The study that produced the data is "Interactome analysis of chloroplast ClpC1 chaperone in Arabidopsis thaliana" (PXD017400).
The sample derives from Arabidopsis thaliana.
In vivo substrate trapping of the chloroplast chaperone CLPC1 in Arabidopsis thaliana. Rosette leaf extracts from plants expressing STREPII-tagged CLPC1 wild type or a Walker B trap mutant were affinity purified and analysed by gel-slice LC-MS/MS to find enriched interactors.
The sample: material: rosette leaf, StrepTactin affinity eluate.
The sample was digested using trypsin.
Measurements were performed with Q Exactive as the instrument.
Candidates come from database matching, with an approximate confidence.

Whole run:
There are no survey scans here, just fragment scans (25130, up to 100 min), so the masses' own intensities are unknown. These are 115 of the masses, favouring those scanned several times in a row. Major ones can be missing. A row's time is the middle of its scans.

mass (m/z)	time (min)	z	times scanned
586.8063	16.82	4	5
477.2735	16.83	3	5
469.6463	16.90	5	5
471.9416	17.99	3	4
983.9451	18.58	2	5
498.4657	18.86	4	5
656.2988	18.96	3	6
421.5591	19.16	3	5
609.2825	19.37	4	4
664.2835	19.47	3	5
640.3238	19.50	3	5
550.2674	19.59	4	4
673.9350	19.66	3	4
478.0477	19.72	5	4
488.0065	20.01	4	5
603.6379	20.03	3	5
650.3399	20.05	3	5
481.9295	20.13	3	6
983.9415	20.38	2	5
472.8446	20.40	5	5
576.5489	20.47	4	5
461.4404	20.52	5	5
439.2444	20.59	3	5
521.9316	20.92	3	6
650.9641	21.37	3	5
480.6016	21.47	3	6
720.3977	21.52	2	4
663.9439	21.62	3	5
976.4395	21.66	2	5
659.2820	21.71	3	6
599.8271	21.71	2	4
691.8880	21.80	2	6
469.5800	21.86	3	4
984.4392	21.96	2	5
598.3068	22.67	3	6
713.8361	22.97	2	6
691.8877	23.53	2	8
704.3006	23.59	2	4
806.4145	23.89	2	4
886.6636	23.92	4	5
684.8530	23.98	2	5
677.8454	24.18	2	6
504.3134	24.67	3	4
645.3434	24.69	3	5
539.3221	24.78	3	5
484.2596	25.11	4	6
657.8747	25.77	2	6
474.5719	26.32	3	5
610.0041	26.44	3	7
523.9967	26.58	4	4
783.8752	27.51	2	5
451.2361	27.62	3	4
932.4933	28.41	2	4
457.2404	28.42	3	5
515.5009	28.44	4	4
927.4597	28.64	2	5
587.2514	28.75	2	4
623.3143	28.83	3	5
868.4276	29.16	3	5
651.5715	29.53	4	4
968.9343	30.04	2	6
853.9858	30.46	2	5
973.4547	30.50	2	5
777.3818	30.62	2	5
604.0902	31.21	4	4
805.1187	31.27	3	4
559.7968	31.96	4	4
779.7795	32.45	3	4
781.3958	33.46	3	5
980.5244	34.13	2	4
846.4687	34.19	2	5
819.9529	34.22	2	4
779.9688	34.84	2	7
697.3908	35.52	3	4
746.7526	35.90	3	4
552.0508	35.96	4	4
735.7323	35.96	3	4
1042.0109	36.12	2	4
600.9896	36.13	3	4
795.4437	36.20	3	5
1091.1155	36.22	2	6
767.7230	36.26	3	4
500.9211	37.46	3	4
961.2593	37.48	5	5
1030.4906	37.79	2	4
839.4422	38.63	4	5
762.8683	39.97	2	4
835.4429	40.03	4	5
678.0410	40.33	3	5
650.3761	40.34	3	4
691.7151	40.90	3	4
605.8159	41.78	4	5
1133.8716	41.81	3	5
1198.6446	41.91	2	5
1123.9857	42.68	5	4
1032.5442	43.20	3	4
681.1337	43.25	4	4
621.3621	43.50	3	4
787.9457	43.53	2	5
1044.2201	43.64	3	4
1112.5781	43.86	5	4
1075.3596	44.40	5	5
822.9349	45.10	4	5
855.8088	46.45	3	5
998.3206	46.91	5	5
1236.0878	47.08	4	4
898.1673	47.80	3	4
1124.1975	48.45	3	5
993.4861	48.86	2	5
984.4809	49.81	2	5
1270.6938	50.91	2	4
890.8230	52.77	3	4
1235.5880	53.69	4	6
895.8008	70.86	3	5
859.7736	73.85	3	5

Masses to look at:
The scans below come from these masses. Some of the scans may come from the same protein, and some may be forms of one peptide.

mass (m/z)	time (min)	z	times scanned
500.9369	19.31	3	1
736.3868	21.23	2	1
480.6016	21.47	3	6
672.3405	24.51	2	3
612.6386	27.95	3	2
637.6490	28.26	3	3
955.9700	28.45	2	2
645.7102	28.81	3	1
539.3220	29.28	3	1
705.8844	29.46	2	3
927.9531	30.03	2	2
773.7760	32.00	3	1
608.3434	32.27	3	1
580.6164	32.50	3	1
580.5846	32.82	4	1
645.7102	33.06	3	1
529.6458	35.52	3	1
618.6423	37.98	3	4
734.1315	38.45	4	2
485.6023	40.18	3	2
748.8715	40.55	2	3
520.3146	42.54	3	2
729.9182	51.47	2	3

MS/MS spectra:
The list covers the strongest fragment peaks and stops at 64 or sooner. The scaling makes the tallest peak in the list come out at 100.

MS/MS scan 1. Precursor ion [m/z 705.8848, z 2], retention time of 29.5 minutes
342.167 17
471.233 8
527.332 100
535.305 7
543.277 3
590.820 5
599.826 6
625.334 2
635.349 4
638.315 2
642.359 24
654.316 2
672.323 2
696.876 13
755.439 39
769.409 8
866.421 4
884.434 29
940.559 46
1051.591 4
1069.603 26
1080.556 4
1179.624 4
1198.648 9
Best candidate: [Formyl]-LAEEGKLDPVVGR
Probability: 90%
Protein: Chaperone protein ClpC1, chloroplastic (CLPC1, Q9FI56) (or a close relative)
Assignments:
342.167 17 b3+
471.233 8 unassigned
527.332 100 y5+
535.305 7 y10++
543.277 3 unassigned
590.820 5 y11-H2O++
599.826 6 y11++
625.334 2 y6-NH3+
635.349 4 y12++
638.315 2 b6-H2O+
642.359 24 y6+
654.316 2 unassigned
672.323 2 unassigned
696.876 13 precursor-H2O++
755.439 39 y7+
769.409 8 b7+
866.421 4 b8-H2O+
884.434 29 b8+
940.559 46 y9+
1051.591 4 y10-H2O+
1069.603 26 y10+
1080.556 4 b10+
1179.624 4 b11+
1198.648 9 y11+

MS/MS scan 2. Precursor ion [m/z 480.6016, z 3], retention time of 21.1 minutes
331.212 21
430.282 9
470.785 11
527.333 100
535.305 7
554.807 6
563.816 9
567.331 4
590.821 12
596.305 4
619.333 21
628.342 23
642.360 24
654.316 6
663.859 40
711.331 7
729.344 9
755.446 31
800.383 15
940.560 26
Best candidate: LAEE[Carbamidomethyl]GKLDPVVGR
Probability: 35%
Runners-up: LAE[Carbamidomethyl]EGKLDPVVGR (prob. 30%); LAEEGK[Carbamidomethyl]LDPVVGR (prob. 10%)
Protein: Chaperone protein ClpC1, chloroplastic (CLPC1, Q9FI56) (or a close relative), if the peptide is right
Assignments under the best match:
331.212 21 y3+
430.282 9 y4+
470.785 11 y9++
527.333 100 y5+
535.305 7 unassigned
554.807 6 y10-H2O++
563.816 9 y10++
567.331 4 unassigned
590.821 12 unassigned
596.305 4 unassigned
619.333 21 y11-H2O++
628.342 23 y11++
642.360 24 y6+
654.316 6 unassigned
663.859 40 y12++
711.331 7 unassigned
729.344 9 unassigned
755.446 31 y7+
800.383 15 unassigned
940.560 26 y9+

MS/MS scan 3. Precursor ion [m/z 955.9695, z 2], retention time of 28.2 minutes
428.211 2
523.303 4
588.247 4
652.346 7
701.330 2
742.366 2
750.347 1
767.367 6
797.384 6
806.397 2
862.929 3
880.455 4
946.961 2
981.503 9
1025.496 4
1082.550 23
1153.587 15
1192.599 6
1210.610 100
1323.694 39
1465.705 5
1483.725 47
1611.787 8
Best candidate: GELQC[Carbamidomethyl]IGATTLDEYRK[Carbamidomethyl]
Probability: 35%
Runners-up: GELQC[Carbamidomethyl]IGATTLDE[Carbamidomethyl]YRK (prob. 15%); GELQC[Carbamidomethyl]IGATTIDE[Carbamidomethyl]YRK (prob. 15%)
Protein: Chaperone protein ClpC1, chloroplastic (CLPC1, Q9FI56) (or a close relative), if the peptide is right
Assignments under the best match:
428.211 2 b4+
523.303 4 y3+
588.247 4 b5+
652.346 7 y4+
701.330 2 b6+
742.366 2 y12++
750.347 1 y5-NH3+
767.367 6 y5+
797.384 6 y13-H2O++
806.397 2 y13++
862.929 3 unassigned
880.455 4 y6+
946.961 2 precursor-H2O++
981.503 9 y7+
1025.496 4 unassigned
1082.550 23 y8+
1153.587 15 y9+
1192.599 6 y10-H2O+
1210.610 100 y10+
1323.694 39 y11+
1465.705 5 y12-H2O+
1483.725 47 y12+
1611.787 8 y13+

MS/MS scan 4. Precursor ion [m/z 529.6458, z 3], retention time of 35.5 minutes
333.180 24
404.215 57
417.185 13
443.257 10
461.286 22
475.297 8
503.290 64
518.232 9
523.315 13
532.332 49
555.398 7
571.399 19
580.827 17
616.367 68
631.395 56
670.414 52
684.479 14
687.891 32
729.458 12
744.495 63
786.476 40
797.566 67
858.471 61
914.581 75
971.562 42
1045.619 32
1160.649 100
Best candidate: KVITLDMGLLVAGT[Formyl]K
Probability: 90%
Protein: Chaperone protein ClpC1, chloroplastic (CLPC1, Q9FI56)
Assignments:
333.180 24 y3+
404.215 57 y4+
417.185 13 unassigned
443.257 10 unassigned
461.286 22 unassigned
475.297 8 unassigned
503.290 64 y5+
518.232 9 unassigned
523.315 13 unassigned
532.332 49 unassigned
555.398 7 unassigned
571.399 19 unassigned
580.827 17 unassigned
616.367 68 y6+
631.395 56 unassigned
670.414 52 b6+
684.479 14 unassigned
687.891 32 unassigned
729.458 12 y7+
744.495 63 unassigned
786.476 40 y8+
797.566 67 unassigned
858.471 61 b8+
914.581 75 unassigned
971.562 42 b9+
1045.619 32 unassigned
1160.649 100 unassigned

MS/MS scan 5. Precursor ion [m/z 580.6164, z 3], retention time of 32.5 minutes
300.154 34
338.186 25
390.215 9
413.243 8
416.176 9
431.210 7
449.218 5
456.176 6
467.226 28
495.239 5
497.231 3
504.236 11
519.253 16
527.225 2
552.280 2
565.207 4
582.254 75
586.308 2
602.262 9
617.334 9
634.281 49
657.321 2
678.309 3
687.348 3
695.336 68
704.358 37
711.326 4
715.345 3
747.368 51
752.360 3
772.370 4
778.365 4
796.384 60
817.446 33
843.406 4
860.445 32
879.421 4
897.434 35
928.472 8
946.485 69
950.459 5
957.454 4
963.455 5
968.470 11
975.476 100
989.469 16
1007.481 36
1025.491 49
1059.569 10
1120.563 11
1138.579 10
Best candidate: GELQC[Propionamide]IGATTLDEYR
Probability: 35%
Runners-up: GELQC[Propionamide]IGATTIDEYR (prob. 35%)
Protein: Chaperone protein ClpC1, chloroplastic (CLPC1, Q9FI56) (or a close relative), if the peptide is right
Assignments under the best match:
300.154 34 b3+
338.186 25 y2+
390.215 9 unassigned
413.243 8 unassigned
416.176 9 unassigned
431.210 7 unassigned
449.218 5 y7++
456.176 6 unassigned
467.226 28 y3+
495.239 5 unassigned
497.231 3 unassigned
504.236 11 unassigned
519.253 16 unassigned
527.225 2 unassigned
552.280 2 unassigned
565.207 4 unassigned
582.254 75 y4+
586.308 2 unassigned
602.262 9 b5+
617.334 9 unassigned
634.281 49 unassigned
657.321 2 unassigned
678.309 3 y5-NH3+
687.348 3 a6+
695.336 68 y5+
704.358 37 unassigned
711.326 4 unassigned
715.345 3 b6+
747.368 51 unassigned
752.360 3 unassigned
772.370 4 b7+
778.365 4 unassigned
796.384 60 y6+
817.446 33 unassigned
843.406 4 b8+
860.445 32 unassigned
879.421 4 y7-H2O+
897.434 35 y7+
928.472 8 unassigned
946.485 69 unassigned
950.459 5 y8-H2O+
957.454 4 unassigned
963.455 5 unassigned
968.470 11 y8+
975.476 100 unassigned
989.469 16 unassigned
1007.481 36 y9-H2O+
1025.491 49 y9+
1059.569 10 unassigned
1120.563 11 y10-H2O+
1138.579 10 y10+

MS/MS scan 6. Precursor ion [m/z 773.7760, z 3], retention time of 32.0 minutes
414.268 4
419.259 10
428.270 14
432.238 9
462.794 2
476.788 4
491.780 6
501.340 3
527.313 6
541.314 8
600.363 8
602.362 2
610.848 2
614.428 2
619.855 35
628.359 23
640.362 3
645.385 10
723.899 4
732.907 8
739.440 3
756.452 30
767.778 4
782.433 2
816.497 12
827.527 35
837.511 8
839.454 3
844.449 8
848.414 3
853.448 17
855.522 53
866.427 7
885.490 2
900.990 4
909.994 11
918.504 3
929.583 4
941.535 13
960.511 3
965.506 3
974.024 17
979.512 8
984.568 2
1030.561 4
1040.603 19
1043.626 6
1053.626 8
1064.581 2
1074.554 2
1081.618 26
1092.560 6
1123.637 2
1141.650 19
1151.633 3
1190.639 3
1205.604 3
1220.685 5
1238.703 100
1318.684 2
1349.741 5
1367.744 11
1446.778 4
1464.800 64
Best candidate: RFQPVKVPEPTVD[Dehydrated]ETIQILK
Probability: 50%
Runners-up: RFQPVKVPEPTVDE[Dehydrated]TIQILK (prob. 20%); RFQPVKVPEPTVDET[Dehydrated]IQILK (prob. 20%)
Protein: Chaperone protein ClpC1, chloroplastic (CLPC1, Q9FI56)
Assignments under the best match:
414.268 4 unassigned
419.259 10 b7-H2O++
428.270 14 b7++
432.238 9 b3+
462.794 2 unassigned
476.788 4 b8++
491.780 6 unassigned
501.340 3 y4+
527.313 6 unassigned
541.314 8 b9++
600.363 8 a5+
602.362 2 unassigned
610.848 2 y11-H2O++
614.428 2 y5+
619.855 35 y11++
628.359 23 b5+
640.362 3 b11++
645.385 10 unassigned
723.899 4 y13-H2O++
732.907 8 y13++
739.440 3 unassigned
756.452 30 b6+
767.778 4 precursor-H2O+++
782.433 2 y14++
816.497 12 unassigned
827.527 35 a7+
837.511 8 b7-H2O+
839.454 3 unassigned
844.449 8 b15-H2O++
848.414 3 unassigned
853.448 17 b15++
855.522 53 b7+
866.427 7 unassigned
885.490 2 unassigned
900.990 4 b16-H2O++
909.994 11 b16++
918.504 3 unassigned
929.583 4 unassigned
941.535 13 y8+
960.511 3 unassigned
965.506 3 b17-NH3++
974.024 17 b17++
979.512 8 unassigned
984.568 2 unassigned
1030.561 4 b18++
1040.603 19 y9+
1043.626 6 unassigned
1053.626 8 a9+
1064.581 2 b9-NH3+
1074.554 2 unassigned
1081.618 26 b9+
1092.560 6 unassigned
1123.637 2 y10-H2O+
1141.650 19 y10+
1151.633 3 unassigned
1190.639 3 unassigned
1205.604 3 unassigned
1220.685 5 y11-H2O+
1238.703 100 y11+
1318.684 2 unassigned
1349.741 5 y12-H2O+
1367.744 11 y12+
1446.778 4 y13-H2O+
1464.800 64 y13+

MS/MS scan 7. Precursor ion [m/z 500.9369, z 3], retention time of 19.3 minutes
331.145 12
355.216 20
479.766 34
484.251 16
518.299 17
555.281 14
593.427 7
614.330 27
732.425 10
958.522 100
Best candidate: IASGDVPETIEGK[Carbamidomethyl]K
Probability: 25%
Runners-up: IASGDVPETIE[Carbamidomethyl]GKK (prob. 10%)
Protein: Chaperone protein ClpC1, chloroplastic (CLPC1, Q9FI56), if the peptide is right
Assignments under the best match:
331.145 12 unassigned
355.216 20 unassigned
479.766 34 y8++
484.251 16 unassigned
518.299 17 y4+
555.281 14 unassigned
593.427 7 unassigned
614.330 27 unassigned
732.425 10 y6+
958.522 100 y8+

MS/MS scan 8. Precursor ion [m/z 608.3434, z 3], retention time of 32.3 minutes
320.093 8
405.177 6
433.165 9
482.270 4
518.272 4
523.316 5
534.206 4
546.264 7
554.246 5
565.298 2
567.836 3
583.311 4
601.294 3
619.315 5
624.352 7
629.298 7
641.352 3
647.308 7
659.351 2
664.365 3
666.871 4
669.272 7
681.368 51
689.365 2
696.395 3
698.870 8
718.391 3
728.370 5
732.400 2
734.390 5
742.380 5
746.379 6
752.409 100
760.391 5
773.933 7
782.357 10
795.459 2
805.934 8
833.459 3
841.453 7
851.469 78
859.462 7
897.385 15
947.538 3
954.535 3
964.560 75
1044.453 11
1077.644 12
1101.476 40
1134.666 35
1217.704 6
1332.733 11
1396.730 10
Best candidate: VITLDM[Oxidation]GLLVAGTK[Carbamidomethyl]YR
Probability: 70%
Protein: Chaperone protein ClpC1, chloroplastic (CLPC1, Q9FI56) (or a close relative), if the peptide is right
Assignments:
320.093 8 internal DM[Oxidation]G
405.177 6 unassigned
433.165 9 unassigned
482.270 4 unassigned
518.272 4 unassigned
523.316 5 unassigned
534.206 4 unassigned
546.264 7 unassigned
554.246 5 unassigned
565.298 2 unassigned
567.836 3 y10++
583.311 4 unassigned
601.294 3 unassigned
619.315 5 unassigned
624.352 7 y4+
629.298 7 unassigned
641.352 3 y11++
647.308 7 unassigned
659.351 2 unassigned
664.365 3 unassigned
666.871 4 y12-CH4SO++
669.272 7 unassigned
681.368 51 y5+
689.365 2 b6+
696.395 3 unassigned
698.870 8 y12++
718.391 3 unassigned
728.370 5 b7-H2O+
732.400 2 unassigned
734.390 5 y6-H2O+
742.380 5 unassigned
746.379 6 b7+
752.409 100 y6+
760.391 5 unassigned
773.933 7 y14-CH4SO++
782.357 10 unassigned
795.459 2 b8-CH4SO+
805.934 8 y14++
833.459 3 y7-H2O+
841.453 7 b8-H2O+
851.469 78 y7+
859.462 7 b8+
897.385 15 unassigned
947.538 3 y8-NH3+
954.535 3 b9-H2O+
964.560 75 y8+
1044.453 11 unassigned
1077.644 12 y9+
1101.476 40 unassigned
1134.666 35 y10+
1217.704 6 y11-CH4SO+
1332.733 11 y12-CH4SO+
1396.730 10 y12+

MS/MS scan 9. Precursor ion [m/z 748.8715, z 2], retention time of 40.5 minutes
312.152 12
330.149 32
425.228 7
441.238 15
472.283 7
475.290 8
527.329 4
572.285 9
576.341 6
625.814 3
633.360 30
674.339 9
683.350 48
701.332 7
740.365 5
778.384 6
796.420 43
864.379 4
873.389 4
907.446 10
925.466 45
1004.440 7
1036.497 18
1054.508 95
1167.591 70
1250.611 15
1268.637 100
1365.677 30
Best candidate: MPTLEEYGTNLTK
Probability: 99%
Protein: Chaperone protein ClpC1, chloroplastic (CLPC1, Q9FI56) (or a close relative)
Assignments:
312.152 12 unassigned
330.149 32 b3+
425.228 7 b4-H2O+
441.238 15 internal PTLE
472.283 7 unassigned
475.290 8 y4+
527.329 4 unassigned
572.285 9 b5+
576.341 6 y5+
625.814 3 y11-H2O++
633.360 30 y6+
674.339 9 y12-H2O++
683.350 48 y12++
701.332 7 unassigned
740.365 5 precursor-NH3++
778.384 6 unassigned
796.420 43 y7+
864.379 4 b7+
873.389 4 unassigned
907.446 10 y8-H2O+
925.466 45 y8+
1004.440 7 b9-H2O+
1036.497 18 y9-H2O+
1054.508 95 y9+
1167.591 70 y10+
1250.611 15 y11-H2O+
1268.637 100 y11+
1365.677 30 y12+

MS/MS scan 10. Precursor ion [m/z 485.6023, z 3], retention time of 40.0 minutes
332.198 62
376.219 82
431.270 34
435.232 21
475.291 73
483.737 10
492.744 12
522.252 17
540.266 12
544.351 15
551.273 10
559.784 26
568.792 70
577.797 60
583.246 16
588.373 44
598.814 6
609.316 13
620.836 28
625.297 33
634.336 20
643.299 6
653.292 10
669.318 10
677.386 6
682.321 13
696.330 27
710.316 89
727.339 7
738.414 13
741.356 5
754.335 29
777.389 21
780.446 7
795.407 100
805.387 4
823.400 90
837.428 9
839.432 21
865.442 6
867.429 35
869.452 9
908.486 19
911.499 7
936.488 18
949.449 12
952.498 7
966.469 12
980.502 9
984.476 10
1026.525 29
Best candidate: VITLDMGLLVAGTK plus an aluminium ion in place of three protons (+23.958 Da), site not determined
Probability: 40%
Protein: Chaperone protein ClpC1, chloroplastic (CLPC1, Q9FI56) (or a close relative), if the peptide is right
Assignments:
332.198 62 unassigned
376.219 82 y4+
431.270 34 unassigned
435.232 21 unassigned
475.291 73 y5+
483.737 10 unassigned
492.744 12 unassigned
522.252 17 unassigned
540.266 12 unassigned
544.351 15 unassigned
551.273 10 unassigned
559.784 26 unassigned
568.792 70 unassigned
577.797 60 unassigned
583.246 16 unassigned
588.373 44 y6+
598.814 6 unassigned
609.316 13 unassigned
620.836 28 unassigned
625.297 33 unassigned
634.336 20 unassigned
643.299 6 unassigned
653.292 10 unassigned
669.318 10 unassigned
677.386 6 unassigned
682.321 13 unassigned
696.330 27 unassigned
710.316 89 unassigned
727.339 7 unassigned
738.414 13 unassigned
741.356 5 unassigned
754.335 29 b7+
777.389 21 unassigned
780.446 7 unassigned
795.407 100 unassigned
805.387 4 unassigned
823.400 90 unassigned
837.428 9 unassigned
839.432 21 a8+
865.442 6 unassigned
867.429 35 b8+
869.452 9 unassigned
908.486 19 unassigned
911.499 7 unassigned
936.488 18 unassigned
949.449 12 unassigned
952.498 7 unassigned
966.469 12 unassigned
980.502 9 b9+
984.476 10 unassigned
1026.525 29 unassigned

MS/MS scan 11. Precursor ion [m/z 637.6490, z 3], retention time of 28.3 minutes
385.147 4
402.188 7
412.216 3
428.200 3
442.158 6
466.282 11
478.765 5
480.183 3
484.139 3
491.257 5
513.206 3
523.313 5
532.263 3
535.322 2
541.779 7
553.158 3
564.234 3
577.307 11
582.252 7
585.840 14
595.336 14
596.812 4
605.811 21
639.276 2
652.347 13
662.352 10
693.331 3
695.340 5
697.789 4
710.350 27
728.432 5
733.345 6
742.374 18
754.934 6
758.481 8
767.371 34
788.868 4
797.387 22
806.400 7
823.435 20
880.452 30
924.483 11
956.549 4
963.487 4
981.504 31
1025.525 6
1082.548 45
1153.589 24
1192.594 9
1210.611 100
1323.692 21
Best candidate: GELQC[Carbamidomethyl]IGATTLDE[Carbamidomethyl]YRK
Probability: 35%
Runners-up: GELQC[Carbamidomethyl]IGATTIDE[Carbamidomethyl]YRK (prob. 35%)
Protein: Chaperone protein ClpC1, chloroplastic (CLPC1, Q9FI56) (or a close relative), if the peptide is right
Assignments under the best match:
385.147 4 unassigned
402.188 7 unassigned
412.216 3 unassigned
428.200 3 unassigned
442.158 6 unassigned
466.282 11 y3+
478.765 5 unassigned
480.183 3 unassigned
484.139 3 unassigned
491.257 5 y7++
513.206 3 unassigned
523.313 5 unassigned
532.263 3 unassigned
535.322 2 unassigned
541.779 7 y8++
553.158 3 unassigned
564.234 3 unassigned
577.307 11 y9++
582.252 7 unassigned
585.840 14 unassigned
595.336 14 unassigned
596.812 4 y10-H2O++
605.811 21 y10++
639.276 2 unassigned
652.347 13 y4+
662.352 10 y11++
693.331 3 unassigned
695.340 5 unassigned
697.789 4 unassigned
710.350 27 unassigned
728.432 5 unassigned
733.345 6 unassigned
742.374 18 y12++
754.934 6 unassigned
758.481 8 unassigned
767.371 34 y5+
788.868 4 unassigned
797.387 22 y13-H2O++
806.400 7 y13++
823.435 20 unassigned
880.452 30 y6+
924.483 11 unassigned
956.549 4 unassigned
963.487 4 y7-H2O+
981.504 31 y7+
1025.525 6 unassigned
1082.548 45 y8+
1153.589 24 y9+
1192.594 9 y10-H2O+
1210.611 100 y10+
1323.692 21 y11+

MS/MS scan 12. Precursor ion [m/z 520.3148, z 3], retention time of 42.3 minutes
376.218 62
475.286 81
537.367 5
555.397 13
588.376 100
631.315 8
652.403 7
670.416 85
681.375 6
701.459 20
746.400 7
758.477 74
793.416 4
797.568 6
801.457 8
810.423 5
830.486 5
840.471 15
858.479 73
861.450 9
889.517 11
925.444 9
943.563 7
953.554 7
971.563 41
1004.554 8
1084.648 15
Relative to scan 4, this peptide measures about 27.99 Da lighter. Shared peaks include scan 4's b6+, b8+ and b9+. Shifted by that mass: that scan's y4+ to 376.22, y5+ to 475.29, y6+ to 588.38, y7+ to 701.46, y8+ to 758.48.
Best candidate: KVITLDMGLLVAGTK
Probability: 99%
Protein: Chaperone protein ClpC1, chloroplastic (CLPC1, Q9FI56)
Assignments:
376.218 62 y4+
475.286 81 y5+
537.367 5 b5-H2O+
555.397 13 b5+
588.376 100 y6+
631.315 8 unassigned
652.403 7 b6-H2O+
670.416 85 b6+
681.375 6 unassigned
701.459 20 y7+
746.400 7 unassigned
758.477 74 y8+
793.416 4 unassigned
797.568 6 unassigned
801.457 8 b7+
810.423 5 unassigned
830.486 5 a8+
840.471 15 b8-H2O+
858.479 73 b8+
861.450 9 unassigned
889.517 11 y9+
925.444 9 unassigned
943.563 7 a9+
953.554 7 b9-H2O+
971.563 41 b9+
1004.554 8 y10+
1084.648 15 b10+

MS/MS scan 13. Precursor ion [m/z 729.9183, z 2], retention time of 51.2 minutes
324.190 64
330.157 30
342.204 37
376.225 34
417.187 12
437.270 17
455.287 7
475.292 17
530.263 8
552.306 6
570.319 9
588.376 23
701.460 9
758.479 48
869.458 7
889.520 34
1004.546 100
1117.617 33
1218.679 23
Relative to scan 12, the neutral mass is about 100.10 Da lighter. The peaks in common include scan 12's y4+, y5+, y6+, y7+, y8+, y9+ and y10+. Moved by the same mass: that scan's b5+ to 455.29 (b4+ here), b6+ to 570.32 (b5+ here).
Best candidate: [Formyl]-VITLDMGLLVAGTK
Probability: 90%
Protein: Chaperone protein ClpC1, chloroplastic (CLPC1, Q9FI56) (or a close relative)
Assignments:
324.190 64 b3-H2O+
330.157 30 unassigned
342.204 37 b3+
376.225 34 y4+
417.187 12 unassigned
437.270 17 b4-H2O+
455.287 7 b4+
475.292 17 y5+
530.263 8 unassigned
552.306 6 b5-H2O+
570.319 9 b5+
588.376 23 y6+
701.460 9 y7+
758.479 48 y8+
869.458 7 unassigned
889.520 34 y9+
1004.546 100 y10+
1117.617 33 y11+
1218.679 23 y12+

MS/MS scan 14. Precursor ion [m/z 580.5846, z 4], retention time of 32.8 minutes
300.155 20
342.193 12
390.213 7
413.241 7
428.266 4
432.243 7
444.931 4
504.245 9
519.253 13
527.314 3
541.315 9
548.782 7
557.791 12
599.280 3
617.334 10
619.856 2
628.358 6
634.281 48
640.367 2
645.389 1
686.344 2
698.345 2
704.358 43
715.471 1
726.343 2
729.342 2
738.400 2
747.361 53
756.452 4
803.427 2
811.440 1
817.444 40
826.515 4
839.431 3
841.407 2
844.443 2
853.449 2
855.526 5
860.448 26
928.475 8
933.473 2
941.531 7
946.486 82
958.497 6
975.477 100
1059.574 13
Best candidate: RFQPVKVPEPTVD[Dehydrated]ETIQILK
Probability: 30%
Runners-up: RFQPVKVPEPTVDE[Dehydrated]TIQILK (prob. 5%)
Protein: Chaperone protein ClpC1, chloroplastic (CLPC1, Q9FI56), if the peptide is right
Assignments under the best match:
300.155 20 unassigned
342.193 12 unassigned
390.213 7 unassigned
413.241 7 unassigned
428.266 4 b7++
432.243 7 b3+
444.931 4 unassigned
504.245 9 unassigned
519.253 13 unassigned
527.314 3 unassigned
541.315 9 b9++
548.782 7 unassigned
557.791 12 unassigned
599.280 3 unassigned
617.334 10 unassigned
619.856 2 y11++
628.358 6 b5+
634.281 48 unassigned
640.367 2 b11++
645.389 1 unassigned
686.344 2 unassigned
698.345 2 unassigned
704.358 43 unassigned
715.471 1 y6+
726.343 2 unassigned
729.342 2 unassigned
738.400 2 b13++
747.361 53 unassigned
756.452 4 b6+
803.427 2 unassigned
811.440 1 unassigned
817.444 40 unassigned
826.515 4 y7-H2O+
839.431 3 unassigned
841.407 2 unassigned
844.443 2 b15-H2O++
853.449 2 b15++
855.526 5 b7+
860.448 26 unassigned
928.475 8 unassigned
933.473 2 unassigned
941.531 7 y8+
946.486 82 unassigned
958.497 6 unassigned
975.477 100 unassigned
1059.574 13 unassigned

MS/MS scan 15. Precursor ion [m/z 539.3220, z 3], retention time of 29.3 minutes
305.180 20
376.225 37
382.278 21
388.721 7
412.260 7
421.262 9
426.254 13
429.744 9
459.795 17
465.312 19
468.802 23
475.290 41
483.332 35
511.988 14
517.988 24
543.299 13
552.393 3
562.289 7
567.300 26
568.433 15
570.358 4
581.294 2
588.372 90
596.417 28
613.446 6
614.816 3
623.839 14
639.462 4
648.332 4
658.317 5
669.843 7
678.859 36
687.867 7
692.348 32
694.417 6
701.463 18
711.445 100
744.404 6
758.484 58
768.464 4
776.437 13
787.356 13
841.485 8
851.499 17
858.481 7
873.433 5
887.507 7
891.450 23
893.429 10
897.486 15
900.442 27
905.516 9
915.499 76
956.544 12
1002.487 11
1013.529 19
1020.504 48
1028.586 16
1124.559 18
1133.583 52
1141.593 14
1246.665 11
Best candidate: K[Carbamidomethyl]VITLDMGLLVAGTK
Probability: 15%
Runners-up: KVITLDM[Carbamidomethyl]GLLVAGTK (prob. 10%); KVITLD[Carbamidomethyl]MGLLVAGTK (prob. 10%)
Protein: Chaperone protein ClpC1, chloroplastic (CLPC1, Q9FI56), if the peptide is right
Assignments under the best match:
305.180 20 y3+
376.225 37 y4+
382.278 21 unassigned
388.721 7 unassigned
412.260 7 unassigned
421.262 9 unassigned
426.254 13 unassigned
429.744 9 b7++
459.795 17 unassigned
465.312 19 unassigned
468.802 23 unassigned
475.290 41 y5+
483.332 35 unassigned
511.988 14 unassigned
517.988 24 unassigned
543.299 13 unassigned
552.393 3 unassigned
562.289 7 unassigned
567.300 26 unassigned
568.433 15 unassigned
570.358 4 y6-H2O+
581.294 2 unassigned
588.372 90 y6+
596.417 28 unassigned
613.446 6 unassigned
614.816 3 unassigned
623.839 14 unassigned
639.462 4 unassigned
648.332 4 unassigned
658.317 5 unassigned
669.843 7 unassigned
678.859 36 unassigned
687.867 7 unassigned
692.348 32 unassigned
694.417 6 unassigned
701.463 18 y7+
711.445 100 unassigned
744.404 6 unassigned
758.484 58 y8+
768.464 4 unassigned
776.437 13 unassigned
787.356 13 unassigned
841.485 8 unassigned
851.499 17 unassigned
858.481 7 b7+
873.433 5 unassigned
887.507 7 a8+
891.450 23 unassigned
893.429 10 unassigned
897.486 15 b8-H2O+
900.442 27 unassigned
905.516 9 unassigned
915.499 76 b8+
956.544 12 unassigned
1002.487 11 unassigned
1013.529 19 unassigned
1020.504 48 unassigned
1028.586 16 b9+
1124.559 18 unassigned
1133.583 52 unassigned
1141.593 14 unassigned
1246.665 11 unassigned

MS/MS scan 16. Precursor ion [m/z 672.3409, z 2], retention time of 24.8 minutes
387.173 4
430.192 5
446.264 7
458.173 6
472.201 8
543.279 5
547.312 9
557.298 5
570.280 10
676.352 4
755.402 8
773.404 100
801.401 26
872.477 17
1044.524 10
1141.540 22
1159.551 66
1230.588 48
Best candidate: IAS[Formyl]GDVPETIEGK
Probability: 90%
Protein: Chaperone protein ClpC1, chloroplastic (CLPC1, Q9FI56) (or a close relative)
Assignments:
387.173 4 unassigned
430.192 5 unassigned
446.264 7 y4+
458.173 6 unassigned
472.201 8 b5+
543.279 5 unassigned
547.312 9 y5+
557.298 5 unassigned
570.280 10 internal PETIE
676.352 4 y6+
755.402 8 y7-H2O+
773.404 100 y7+
801.401 26 unassigned
872.477 17 y8+
1044.524 10 y10+
1141.540 22 y11-H2O+
1159.551 66 y11+
1230.588 48 y12+

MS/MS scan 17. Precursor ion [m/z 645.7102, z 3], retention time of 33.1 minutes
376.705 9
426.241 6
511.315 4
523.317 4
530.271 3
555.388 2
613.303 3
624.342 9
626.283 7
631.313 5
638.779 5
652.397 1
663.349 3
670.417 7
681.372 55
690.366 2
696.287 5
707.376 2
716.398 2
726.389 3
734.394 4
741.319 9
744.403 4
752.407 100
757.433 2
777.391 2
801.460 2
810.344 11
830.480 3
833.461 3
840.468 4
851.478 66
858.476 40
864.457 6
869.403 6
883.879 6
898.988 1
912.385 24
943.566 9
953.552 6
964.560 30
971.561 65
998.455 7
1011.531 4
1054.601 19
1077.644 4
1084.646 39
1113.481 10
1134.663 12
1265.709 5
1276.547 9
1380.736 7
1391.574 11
Relative to scan 12, this peptide measures about 376.19 Da heavier. Shared peaks include that scan's b5+, b6+, b7+, b8+, b9+ and b10+. Moved by the same mass: scan 12's y4+ to 752.41 (y6+ here), y5+ to 851.48 (y7+ here), y6+ to 964.56 (y8+ here), y7+ to 1077.64 (y9+ here), y8+ to 1134.66 (y10+ here).
Best candidate: KVITLDMGLLVAGTK[Carbamidomethyl]YR
Probability: 70%
Protein: Chaperone protein ClpC1, chloroplastic (CLPC1, Q9FI56), if the peptide is right
Assignments:
376.705 9 y6++
426.241 6 y7++
511.315 4 unassigned
523.317 4 unassigned
530.271 3 unassigned
555.388 2 b5+
613.303 3 unassigned
624.342 9 y4+
626.283 7 unassigned
631.313 5 unassigned
638.779 5 unassigned
652.397 1 b6-H2O+
663.349 3 unassigned
670.417 7 b6+
681.372 55 y5+
690.366 2 unassigned
696.287 5 unassigned
707.376 2 unassigned
716.398 2 unassigned
726.389 3 unassigned
734.394 4 y6-H2O+
741.319 9 unassigned
744.403 4 unassigned
752.407 100 y6+
757.433 2 unassigned
777.391 2 unassigned
801.460 2 b7+
810.344 11 unassigned
830.480 3 a8+
833.461 3 y7-H2O+
840.468 4 b8-H2O+
851.478 66 y7+
858.476 40 b8+
864.457 6 unassigned
869.403 6 unassigned
883.879 6 unassigned
898.988 1 unassigned
912.385 24 unassigned
943.566 9 a9+
953.552 6 b9-H2O+
964.560 30 y8+
971.561 65 b9+
998.455 7 unassigned
1011.531 4 unassigned
1054.601 19 unassigned
1077.644 4 y9+
1084.646 39 b10+
1113.481 10 unassigned
1134.663 12 y10+
1265.709 5 y11+
1276.547 9 unassigned
1380.736 7 y12+
1391.574 11 unassigned

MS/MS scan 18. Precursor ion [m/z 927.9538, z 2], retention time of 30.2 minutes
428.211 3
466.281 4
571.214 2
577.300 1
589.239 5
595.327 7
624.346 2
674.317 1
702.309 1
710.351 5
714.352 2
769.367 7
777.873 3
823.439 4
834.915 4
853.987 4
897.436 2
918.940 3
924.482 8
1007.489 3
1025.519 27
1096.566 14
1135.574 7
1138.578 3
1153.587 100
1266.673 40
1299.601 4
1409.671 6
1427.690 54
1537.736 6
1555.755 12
Best candidate: GELQ[Deamidated]C[Carbamidomethyl]IGATTLDEYRK
Probability: 40%
Runners-up: GELQ[Deamidated]C[Carbamidomethyl]IGATTIDEYRK (prob. 40%)
Protein: Chaperone protein ClpC1, chloroplastic (CLPC1, Q9FI56) (or a close relative)
Assignments under the best match:
428.211 3 unassigned
466.281 4 y3+
571.214 2 b5-H2O+
577.300 1 y10++
589.239 5 b5+
595.327 7 y4+
624.346 2 unassigned
674.317 1 a6+
702.309 1 b6+
710.351 5 y5+
714.352 2 unassigned
769.367 7 y13-H2O++
777.873 3 unassigned
823.439 4 y6+
834.915 4 y14++
853.987 4 unassigned
897.436 2 unassigned
918.940 3 precursor-H2O++
924.482 8 y7+
1007.489 3 unassigned
1025.519 27 y8+
1096.566 14 y9+
1135.574 7 y10-H2O+
1138.578 3 unassigned
1153.587 100 y10+
1266.673 40 y11+
1299.601 4 unassigned
1409.671 6 y12-NH3+
1427.690 54 unassigned
1537.736 6 y13-H2O+
1555.755 12 y13+

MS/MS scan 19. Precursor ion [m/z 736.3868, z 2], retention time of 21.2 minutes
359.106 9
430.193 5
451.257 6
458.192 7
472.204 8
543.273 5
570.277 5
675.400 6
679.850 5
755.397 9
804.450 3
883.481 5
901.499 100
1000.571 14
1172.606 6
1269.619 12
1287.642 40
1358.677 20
Against scan 16, this peptide measures about 128.09 Da heavier. The peaks in common include that scan's b5+. Moved by the same mass: that scan's y5+ to 675.40 (y6+ here), y6+ to 804.45 (y7+ here), y7+ to 901.50 (y8+ here), y8+ to 1000.57 (y9+ here), y10+ to 1172.61 (y11+ here).
Best candidate: IAS[Formyl]GDVPETIEGKK
Probability: 90%
Protein: Chaperone protein ClpC1, chloroplastic (CLPC1, Q9FI56)
Assignments:
359.106 9 unassigned
430.193 5 unassigned
451.257 6 y8++
458.192 7 unassigned
472.204 8 b5+
543.273 5 unassigned
570.277 5 internal PETIE
675.400 6 y6+
679.850 5 y13++
755.397 9 unassigned
804.450 3 y7+
883.481 5 y8-H2O+
901.499 100 y8+
1000.571 14 y9+
1172.606 6 y11+
1269.619 12 y12-H2O+
1287.642 40 y12+
1358.677 20 y13+

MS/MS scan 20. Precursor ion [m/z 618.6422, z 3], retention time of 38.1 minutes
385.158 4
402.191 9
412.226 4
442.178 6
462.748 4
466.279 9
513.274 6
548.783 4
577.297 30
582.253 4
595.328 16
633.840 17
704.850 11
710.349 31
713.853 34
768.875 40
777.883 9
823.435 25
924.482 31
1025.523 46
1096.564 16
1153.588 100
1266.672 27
Best candidate: GELQC[Carbamidomethyl]IGATTLDEYRK
Probability: 50%
Runners-up: GELQC[Carbamidomethyl]IGATTIDEYRK (prob. 50%)
Protein: Chaperone protein ClpC1, chloroplastic (CLPC1, Q9FI56) (or a close relative)
Assignments under the best match:
385.158 4 unassigned
402.191 9 unassigned
412.226 4 y6++
442.178 6 unassigned
462.748 4 y7++
466.279 9 y3+
513.274 6 y8++
548.783 4 y9++
577.297 30 y10++
582.253 4 unassigned
595.328 16 y4+
633.840 17 y11++
704.850 11 y12-H2O++
710.349 31 y5+
713.853 34 y12++
768.875 40 y13-H2O++
777.883 9 y13++
823.435 25 y6+
924.482 31 y7+
1025.523 46 y8+
1096.564 16 y9+
1153.588 100 y10+
1266.672 27 y11+

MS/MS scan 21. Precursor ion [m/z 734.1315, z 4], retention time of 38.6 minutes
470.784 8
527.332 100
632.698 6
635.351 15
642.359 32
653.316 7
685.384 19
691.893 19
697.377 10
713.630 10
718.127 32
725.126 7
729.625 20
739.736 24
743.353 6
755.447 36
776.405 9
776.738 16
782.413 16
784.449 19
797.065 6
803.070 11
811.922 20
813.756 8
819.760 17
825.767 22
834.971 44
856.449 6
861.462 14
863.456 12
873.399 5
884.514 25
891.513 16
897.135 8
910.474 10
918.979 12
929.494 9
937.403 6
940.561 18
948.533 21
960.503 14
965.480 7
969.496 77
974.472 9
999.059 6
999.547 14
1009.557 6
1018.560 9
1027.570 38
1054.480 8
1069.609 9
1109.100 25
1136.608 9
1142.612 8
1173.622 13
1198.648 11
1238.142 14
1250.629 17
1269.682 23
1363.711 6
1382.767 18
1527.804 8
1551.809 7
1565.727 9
Compared with scan 1, the neutral mass is about 1522.74 Da heavier. Shared peaks include scan 1's y5+, y6+, y7+, y9+, y10+, y11+ and y12++.
Best candidate: M[Oxidation]PTLEEYGTNLTK[Carbamidomethyl]LAEEGKLDPVVGR
Probability: 90%
Protein: Chaperone protein ClpC1, chloroplastic (CLPC1, Q9FI56) (or a close relative)
Assignments:
470.784 8 y9++
527.332 100 y5+
632.698 6 y17+++
635.351 15 y12++
642.359 32 y6+
653.316 7 b6-CH4SO+
685.384 19 y19+++
691.893 19 y13++
697.377 10 y25++++
713.630 10 unassigned
718.127 32 precursor-CH4SO++++
725.126 7 unassigned
729.625 20 precursor-H2O++++
739.736 24 y20+++
743.353 6 unassigned
755.447 36 y7+
776.405 9 unassigned
776.738 16 unassigned
782.413 16 unassigned
784.449 19 y14++
797.065 6 unassigned
803.070 11 b21+++
811.922 20 unassigned
813.756 8 unassigned
819.760 17 unassigned
825.767 22 y22+++
834.971 44 y15++
856.449 6 unassigned
861.462 14 unassigned
863.456 12 y23+++
873.399 5 b8-CH4SO+
884.514 25 unassigned
891.513 16 y16++
897.135 8 y24+++
910.474 10 unassigned
918.979 12 unassigned
929.494 9 y25+++
937.403 6 b8+
940.561 18 y9+
948.533 21 y17++
960.503 14 unassigned
965.480 7 unassigned
969.496 77 unassigned
974.472 9 unassigned
999.059 6 y18++
999.547 14 unassigned
1009.557 6 unassigned
1018.560 9 y19-H2O++
1027.570 38 y19++
1054.480 8 unassigned
1069.609 9 y10+
1109.100 25 y20++
1136.608 9 unassigned
1142.612 8 unassigned
1173.622 13 y21++
1198.648 11 y11+
1238.142 14 y22++
1250.629 17 unassigned
1269.682 23 y12+
1363.711 6 unassigned
1382.767 18 y13+
1527.804 8 unassigned
1551.809 7 unassigned
1565.727 9 unassigned

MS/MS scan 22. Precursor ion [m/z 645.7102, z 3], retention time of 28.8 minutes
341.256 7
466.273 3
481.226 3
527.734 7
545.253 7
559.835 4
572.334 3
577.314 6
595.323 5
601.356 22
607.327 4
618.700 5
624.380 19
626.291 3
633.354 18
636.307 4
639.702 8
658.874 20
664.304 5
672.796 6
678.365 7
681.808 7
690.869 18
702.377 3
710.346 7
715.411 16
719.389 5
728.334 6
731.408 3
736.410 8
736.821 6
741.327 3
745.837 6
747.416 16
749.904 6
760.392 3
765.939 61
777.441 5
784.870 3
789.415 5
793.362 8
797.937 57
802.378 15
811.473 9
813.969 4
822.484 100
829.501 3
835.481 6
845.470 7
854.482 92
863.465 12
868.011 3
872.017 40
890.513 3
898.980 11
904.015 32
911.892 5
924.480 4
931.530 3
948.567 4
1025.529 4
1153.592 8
Best candidate: KVITLDM[Carbamidomethyl]GLLVAGTKYR
Probability: 40%
Protein: Chaperone protein ClpC1, chloroplastic (CLPC1, Q9FI56), if the peptide is right
Assignments:
341.256 7 b3+
466.273 3 y3+
481.226 3 unassigned
527.734 7 unassigned
545.253 7 unassigned
559.835 4 unassigned
572.334 3 unassigned
577.314 6 unassigned
595.323 5 unassigned
601.356 22 unassigned
607.327 4 y5-NH3+
618.700 5 unassigned
624.380 19 unassigned
626.291 3 unassigned
633.354 18 y11++
636.307 4 unassigned
639.702 8 precursor-H2O+++
658.874 20 unassigned
664.304 5 unassigned
672.796 6 unassigned
678.365 7 y6-NH3+
681.808 7 unassigned
690.869 18 y12++
702.377 3 unassigned
710.346 7 unassigned
715.411 16 unassigned
719.389 5 unassigned
728.334 6 unassigned
731.408 3 unassigned
736.410 8 unassigned
736.821 6 unassigned
741.327 3 unassigned
745.837 6 unassigned
747.416 16 y13++
749.904 6 unassigned
760.392 3 unassigned
765.939 61 unassigned
777.441 5 unassigned
784.870 3 unassigned
789.415 5 y14-NH3++
793.362 8 unassigned
797.937 57 y14++
802.378 15 unassigned
811.473 9 unassigned
813.969 4 unassigned
822.484 100 unassigned
829.501 3 unassigned
835.481 6 unassigned
845.470 7 y15-H2O++
854.482 92 y15++
863.465 12 unassigned
868.011 3 unassigned
872.017 40 unassigned
890.513 3 y8-NH3+
898.980 11 unassigned
904.015 32 y16++
911.892 5 unassigned
924.480 4 unassigned
931.530 3 unassigned
948.567 4 unassigned
1025.529 4 unassigned
1153.592 8 unassigned

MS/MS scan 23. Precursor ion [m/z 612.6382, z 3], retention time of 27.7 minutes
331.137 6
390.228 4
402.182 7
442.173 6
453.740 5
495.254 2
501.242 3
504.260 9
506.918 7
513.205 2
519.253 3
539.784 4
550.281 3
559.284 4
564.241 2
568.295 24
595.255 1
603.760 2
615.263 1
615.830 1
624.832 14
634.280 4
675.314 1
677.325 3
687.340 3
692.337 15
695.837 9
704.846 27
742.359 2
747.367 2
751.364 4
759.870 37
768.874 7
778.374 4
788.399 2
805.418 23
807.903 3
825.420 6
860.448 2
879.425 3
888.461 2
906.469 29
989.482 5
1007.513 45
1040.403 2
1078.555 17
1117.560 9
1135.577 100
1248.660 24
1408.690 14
Best candidate: GELQC[Carbamidomethyl]IGATTLD[Dehydrated]EYRK
Probability: 35%
Runners-up: GELQC[Carbamidomethyl]IGATTID[Dehydrated]EYRK (prob. 35%); GELQC[Carbamidomethyl]IGATTLDE[Dehydrated]YRK (prob. 15%)
Protein: Chaperone protein ClpC1, chloroplastic (CLPC1, Q9FI56) (or a close relative)
Assignments under the best match:
331.137 6 unassigned
390.228 4 unassigned
402.182 7 internal LQC[Carbamidomethyl]
442.173 6 unassigned
453.740 5 y7++
495.254 2 y8-H2O++
501.242 3 unassigned
504.260 9 y8++
506.918 7 unassigned
513.205 2 unassigned
519.253 3 unassigned
539.784 4 y9++
550.281 3 unassigned
559.284 4 y10-H2O++
564.241 2 unassigned
568.295 24 y10++
595.255 1 unassigned
603.760 2 unassigned
615.263 1 unassigned
615.830 1 y11-H2O++
624.832 14 y11++
634.280 4 unassigned
675.314 1 y5-NH3+
677.325 3 unassigned
687.340 3 unassigned
692.337 15 y5+
695.837 9 y12-H2O++
704.846 27 y12++
742.359 2 unassigned
747.367 2 unassigned
751.364 4 unassigned
759.870 37 y13-H2O++
768.874 7 y13++
778.374 4 unassigned
788.399 2 y6-NH3+
805.418 23 y6+
807.903 3 unassigned
825.420 6 y14++
860.448 2 unassigned
879.425 3 unassigned
888.461 2 y7-H2O+
906.469 29 y7+
989.482 5 unassigned
1007.513 45 y8+
1040.403 2 unassigned
1078.555 17 y9+
1117.560 9 y10-H2O+
1135.577 100 y10+
1248.660 24 y11+
1408.690 14 y12+

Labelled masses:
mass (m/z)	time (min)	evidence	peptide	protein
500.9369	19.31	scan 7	IASGDVPETIEGK[Carbamidomethyl]K (only a guess)	CLPC1, if the peptide is right
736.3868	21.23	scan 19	IAS[Formyl]GDVPETIEGKK	CLPC1
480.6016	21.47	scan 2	LAEE[Carbamidomethyl]GKLDPVVGR (only a guess)	CLPC1 (or a close relative), if the peptide is right
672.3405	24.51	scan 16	IAS[Formyl]GDVPETIEGK	CLPC1 (or a close relative)
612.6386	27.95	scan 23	GELQC[Carbamidomethyl]IGATTLD[Dehydrated]EYRK (site uncertain)	CLPC1 (or a close relative)
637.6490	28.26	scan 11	GELQC[Carbamidomethyl]IGATTLDE[Carbamidomethyl]YRK (only a guess)	CLPC1 (or a close relative), if the peptide is right
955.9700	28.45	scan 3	GELQC[Carbamidomethyl]IGATTLDEYRK[Carbamidomethyl] (only a guess)	CLPC1 (or a close relative), if the peptide is right
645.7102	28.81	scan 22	KVITLDM[Carbamidomethyl]GLLVAGTKYR (only a guess)	CLPC1, if the peptide is right
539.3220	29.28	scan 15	K[Carbamidomethyl]VITLDMGLLVAGTK (only a guess)	CLPC1, if the peptide is right
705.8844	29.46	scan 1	[Formyl]-LAEEGKLDPVVGR	CLPC1 (or a close relative)
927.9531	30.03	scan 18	GELQ[Deamidated]C[Carbamidomethyl]IGATTLDEYRK (I or L uncertain)	CLPC1 (or a close relative)
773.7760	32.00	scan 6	RFQPVKVPEPTVD[Dehydrated]ETIQILK (site uncertain)	CLPC1
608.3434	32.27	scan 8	VITLDM[Oxidation]GLLVAGTK[Carbamidomethyl]YR (uncertain)	CLPC1 (or a close relative), if the peptide is right
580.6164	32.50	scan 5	GELQC[Propionamide]IGATTLDEYR (only a guess)	CLPC1 (or a close relative), if the peptide is right
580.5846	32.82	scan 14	RFQPVKVPEPTVD[Dehydrated]ETIQILK (only a guess)	CLPC1, if the peptide is right
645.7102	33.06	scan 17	KVITLDMGLLVAGTK[Carbamidomethyl]YR (uncertain)	CLPC1, if the peptide is right
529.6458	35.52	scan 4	KVITLDMGLLVAGT[Formyl]K	CLPC1
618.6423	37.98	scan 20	GELQC[Carbamidomethyl]IGATTLDEYRK (I or L uncertain)	CLPC1 (or a close relative)
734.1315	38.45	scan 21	M[Oxidation]PTLEEYGTNLTK[Carbamidomethyl]LAEEGKLDPVVGR	CLPC1 (or a close relative)
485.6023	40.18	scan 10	VITLDMGLLVAGTK and an aluminium ion in place of three protons (+23.958 Da), position not fixed by the fragments (only a guess)	CLPC1 (or a close relative), if the peptide is right
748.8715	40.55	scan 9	MPTLEEYGTNLTK	CLPC1 (or a close relative)
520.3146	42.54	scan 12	KVITLDMGLLVAGTK	CLPC1
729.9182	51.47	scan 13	[Formyl]-VITLDMGLLVAGTK	CLPC1 (or a close relative)

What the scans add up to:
- Scans 1, 4, 6, 9, 12, 13, 16, 18, 19, 20, 21 and 23: 9 peptides of Chaperone protein ClpC1, chloroplastic (CLPC1, Q9FI56). These scans cover residues 254-279, 319-346, 401-416 and 427-446 of its 929 residues. 6 of the peptides could also come from a close relative. Scans 2, 3, 5, 7, 8, 10, 11, 14, 15, 17 and 22 may belong here too.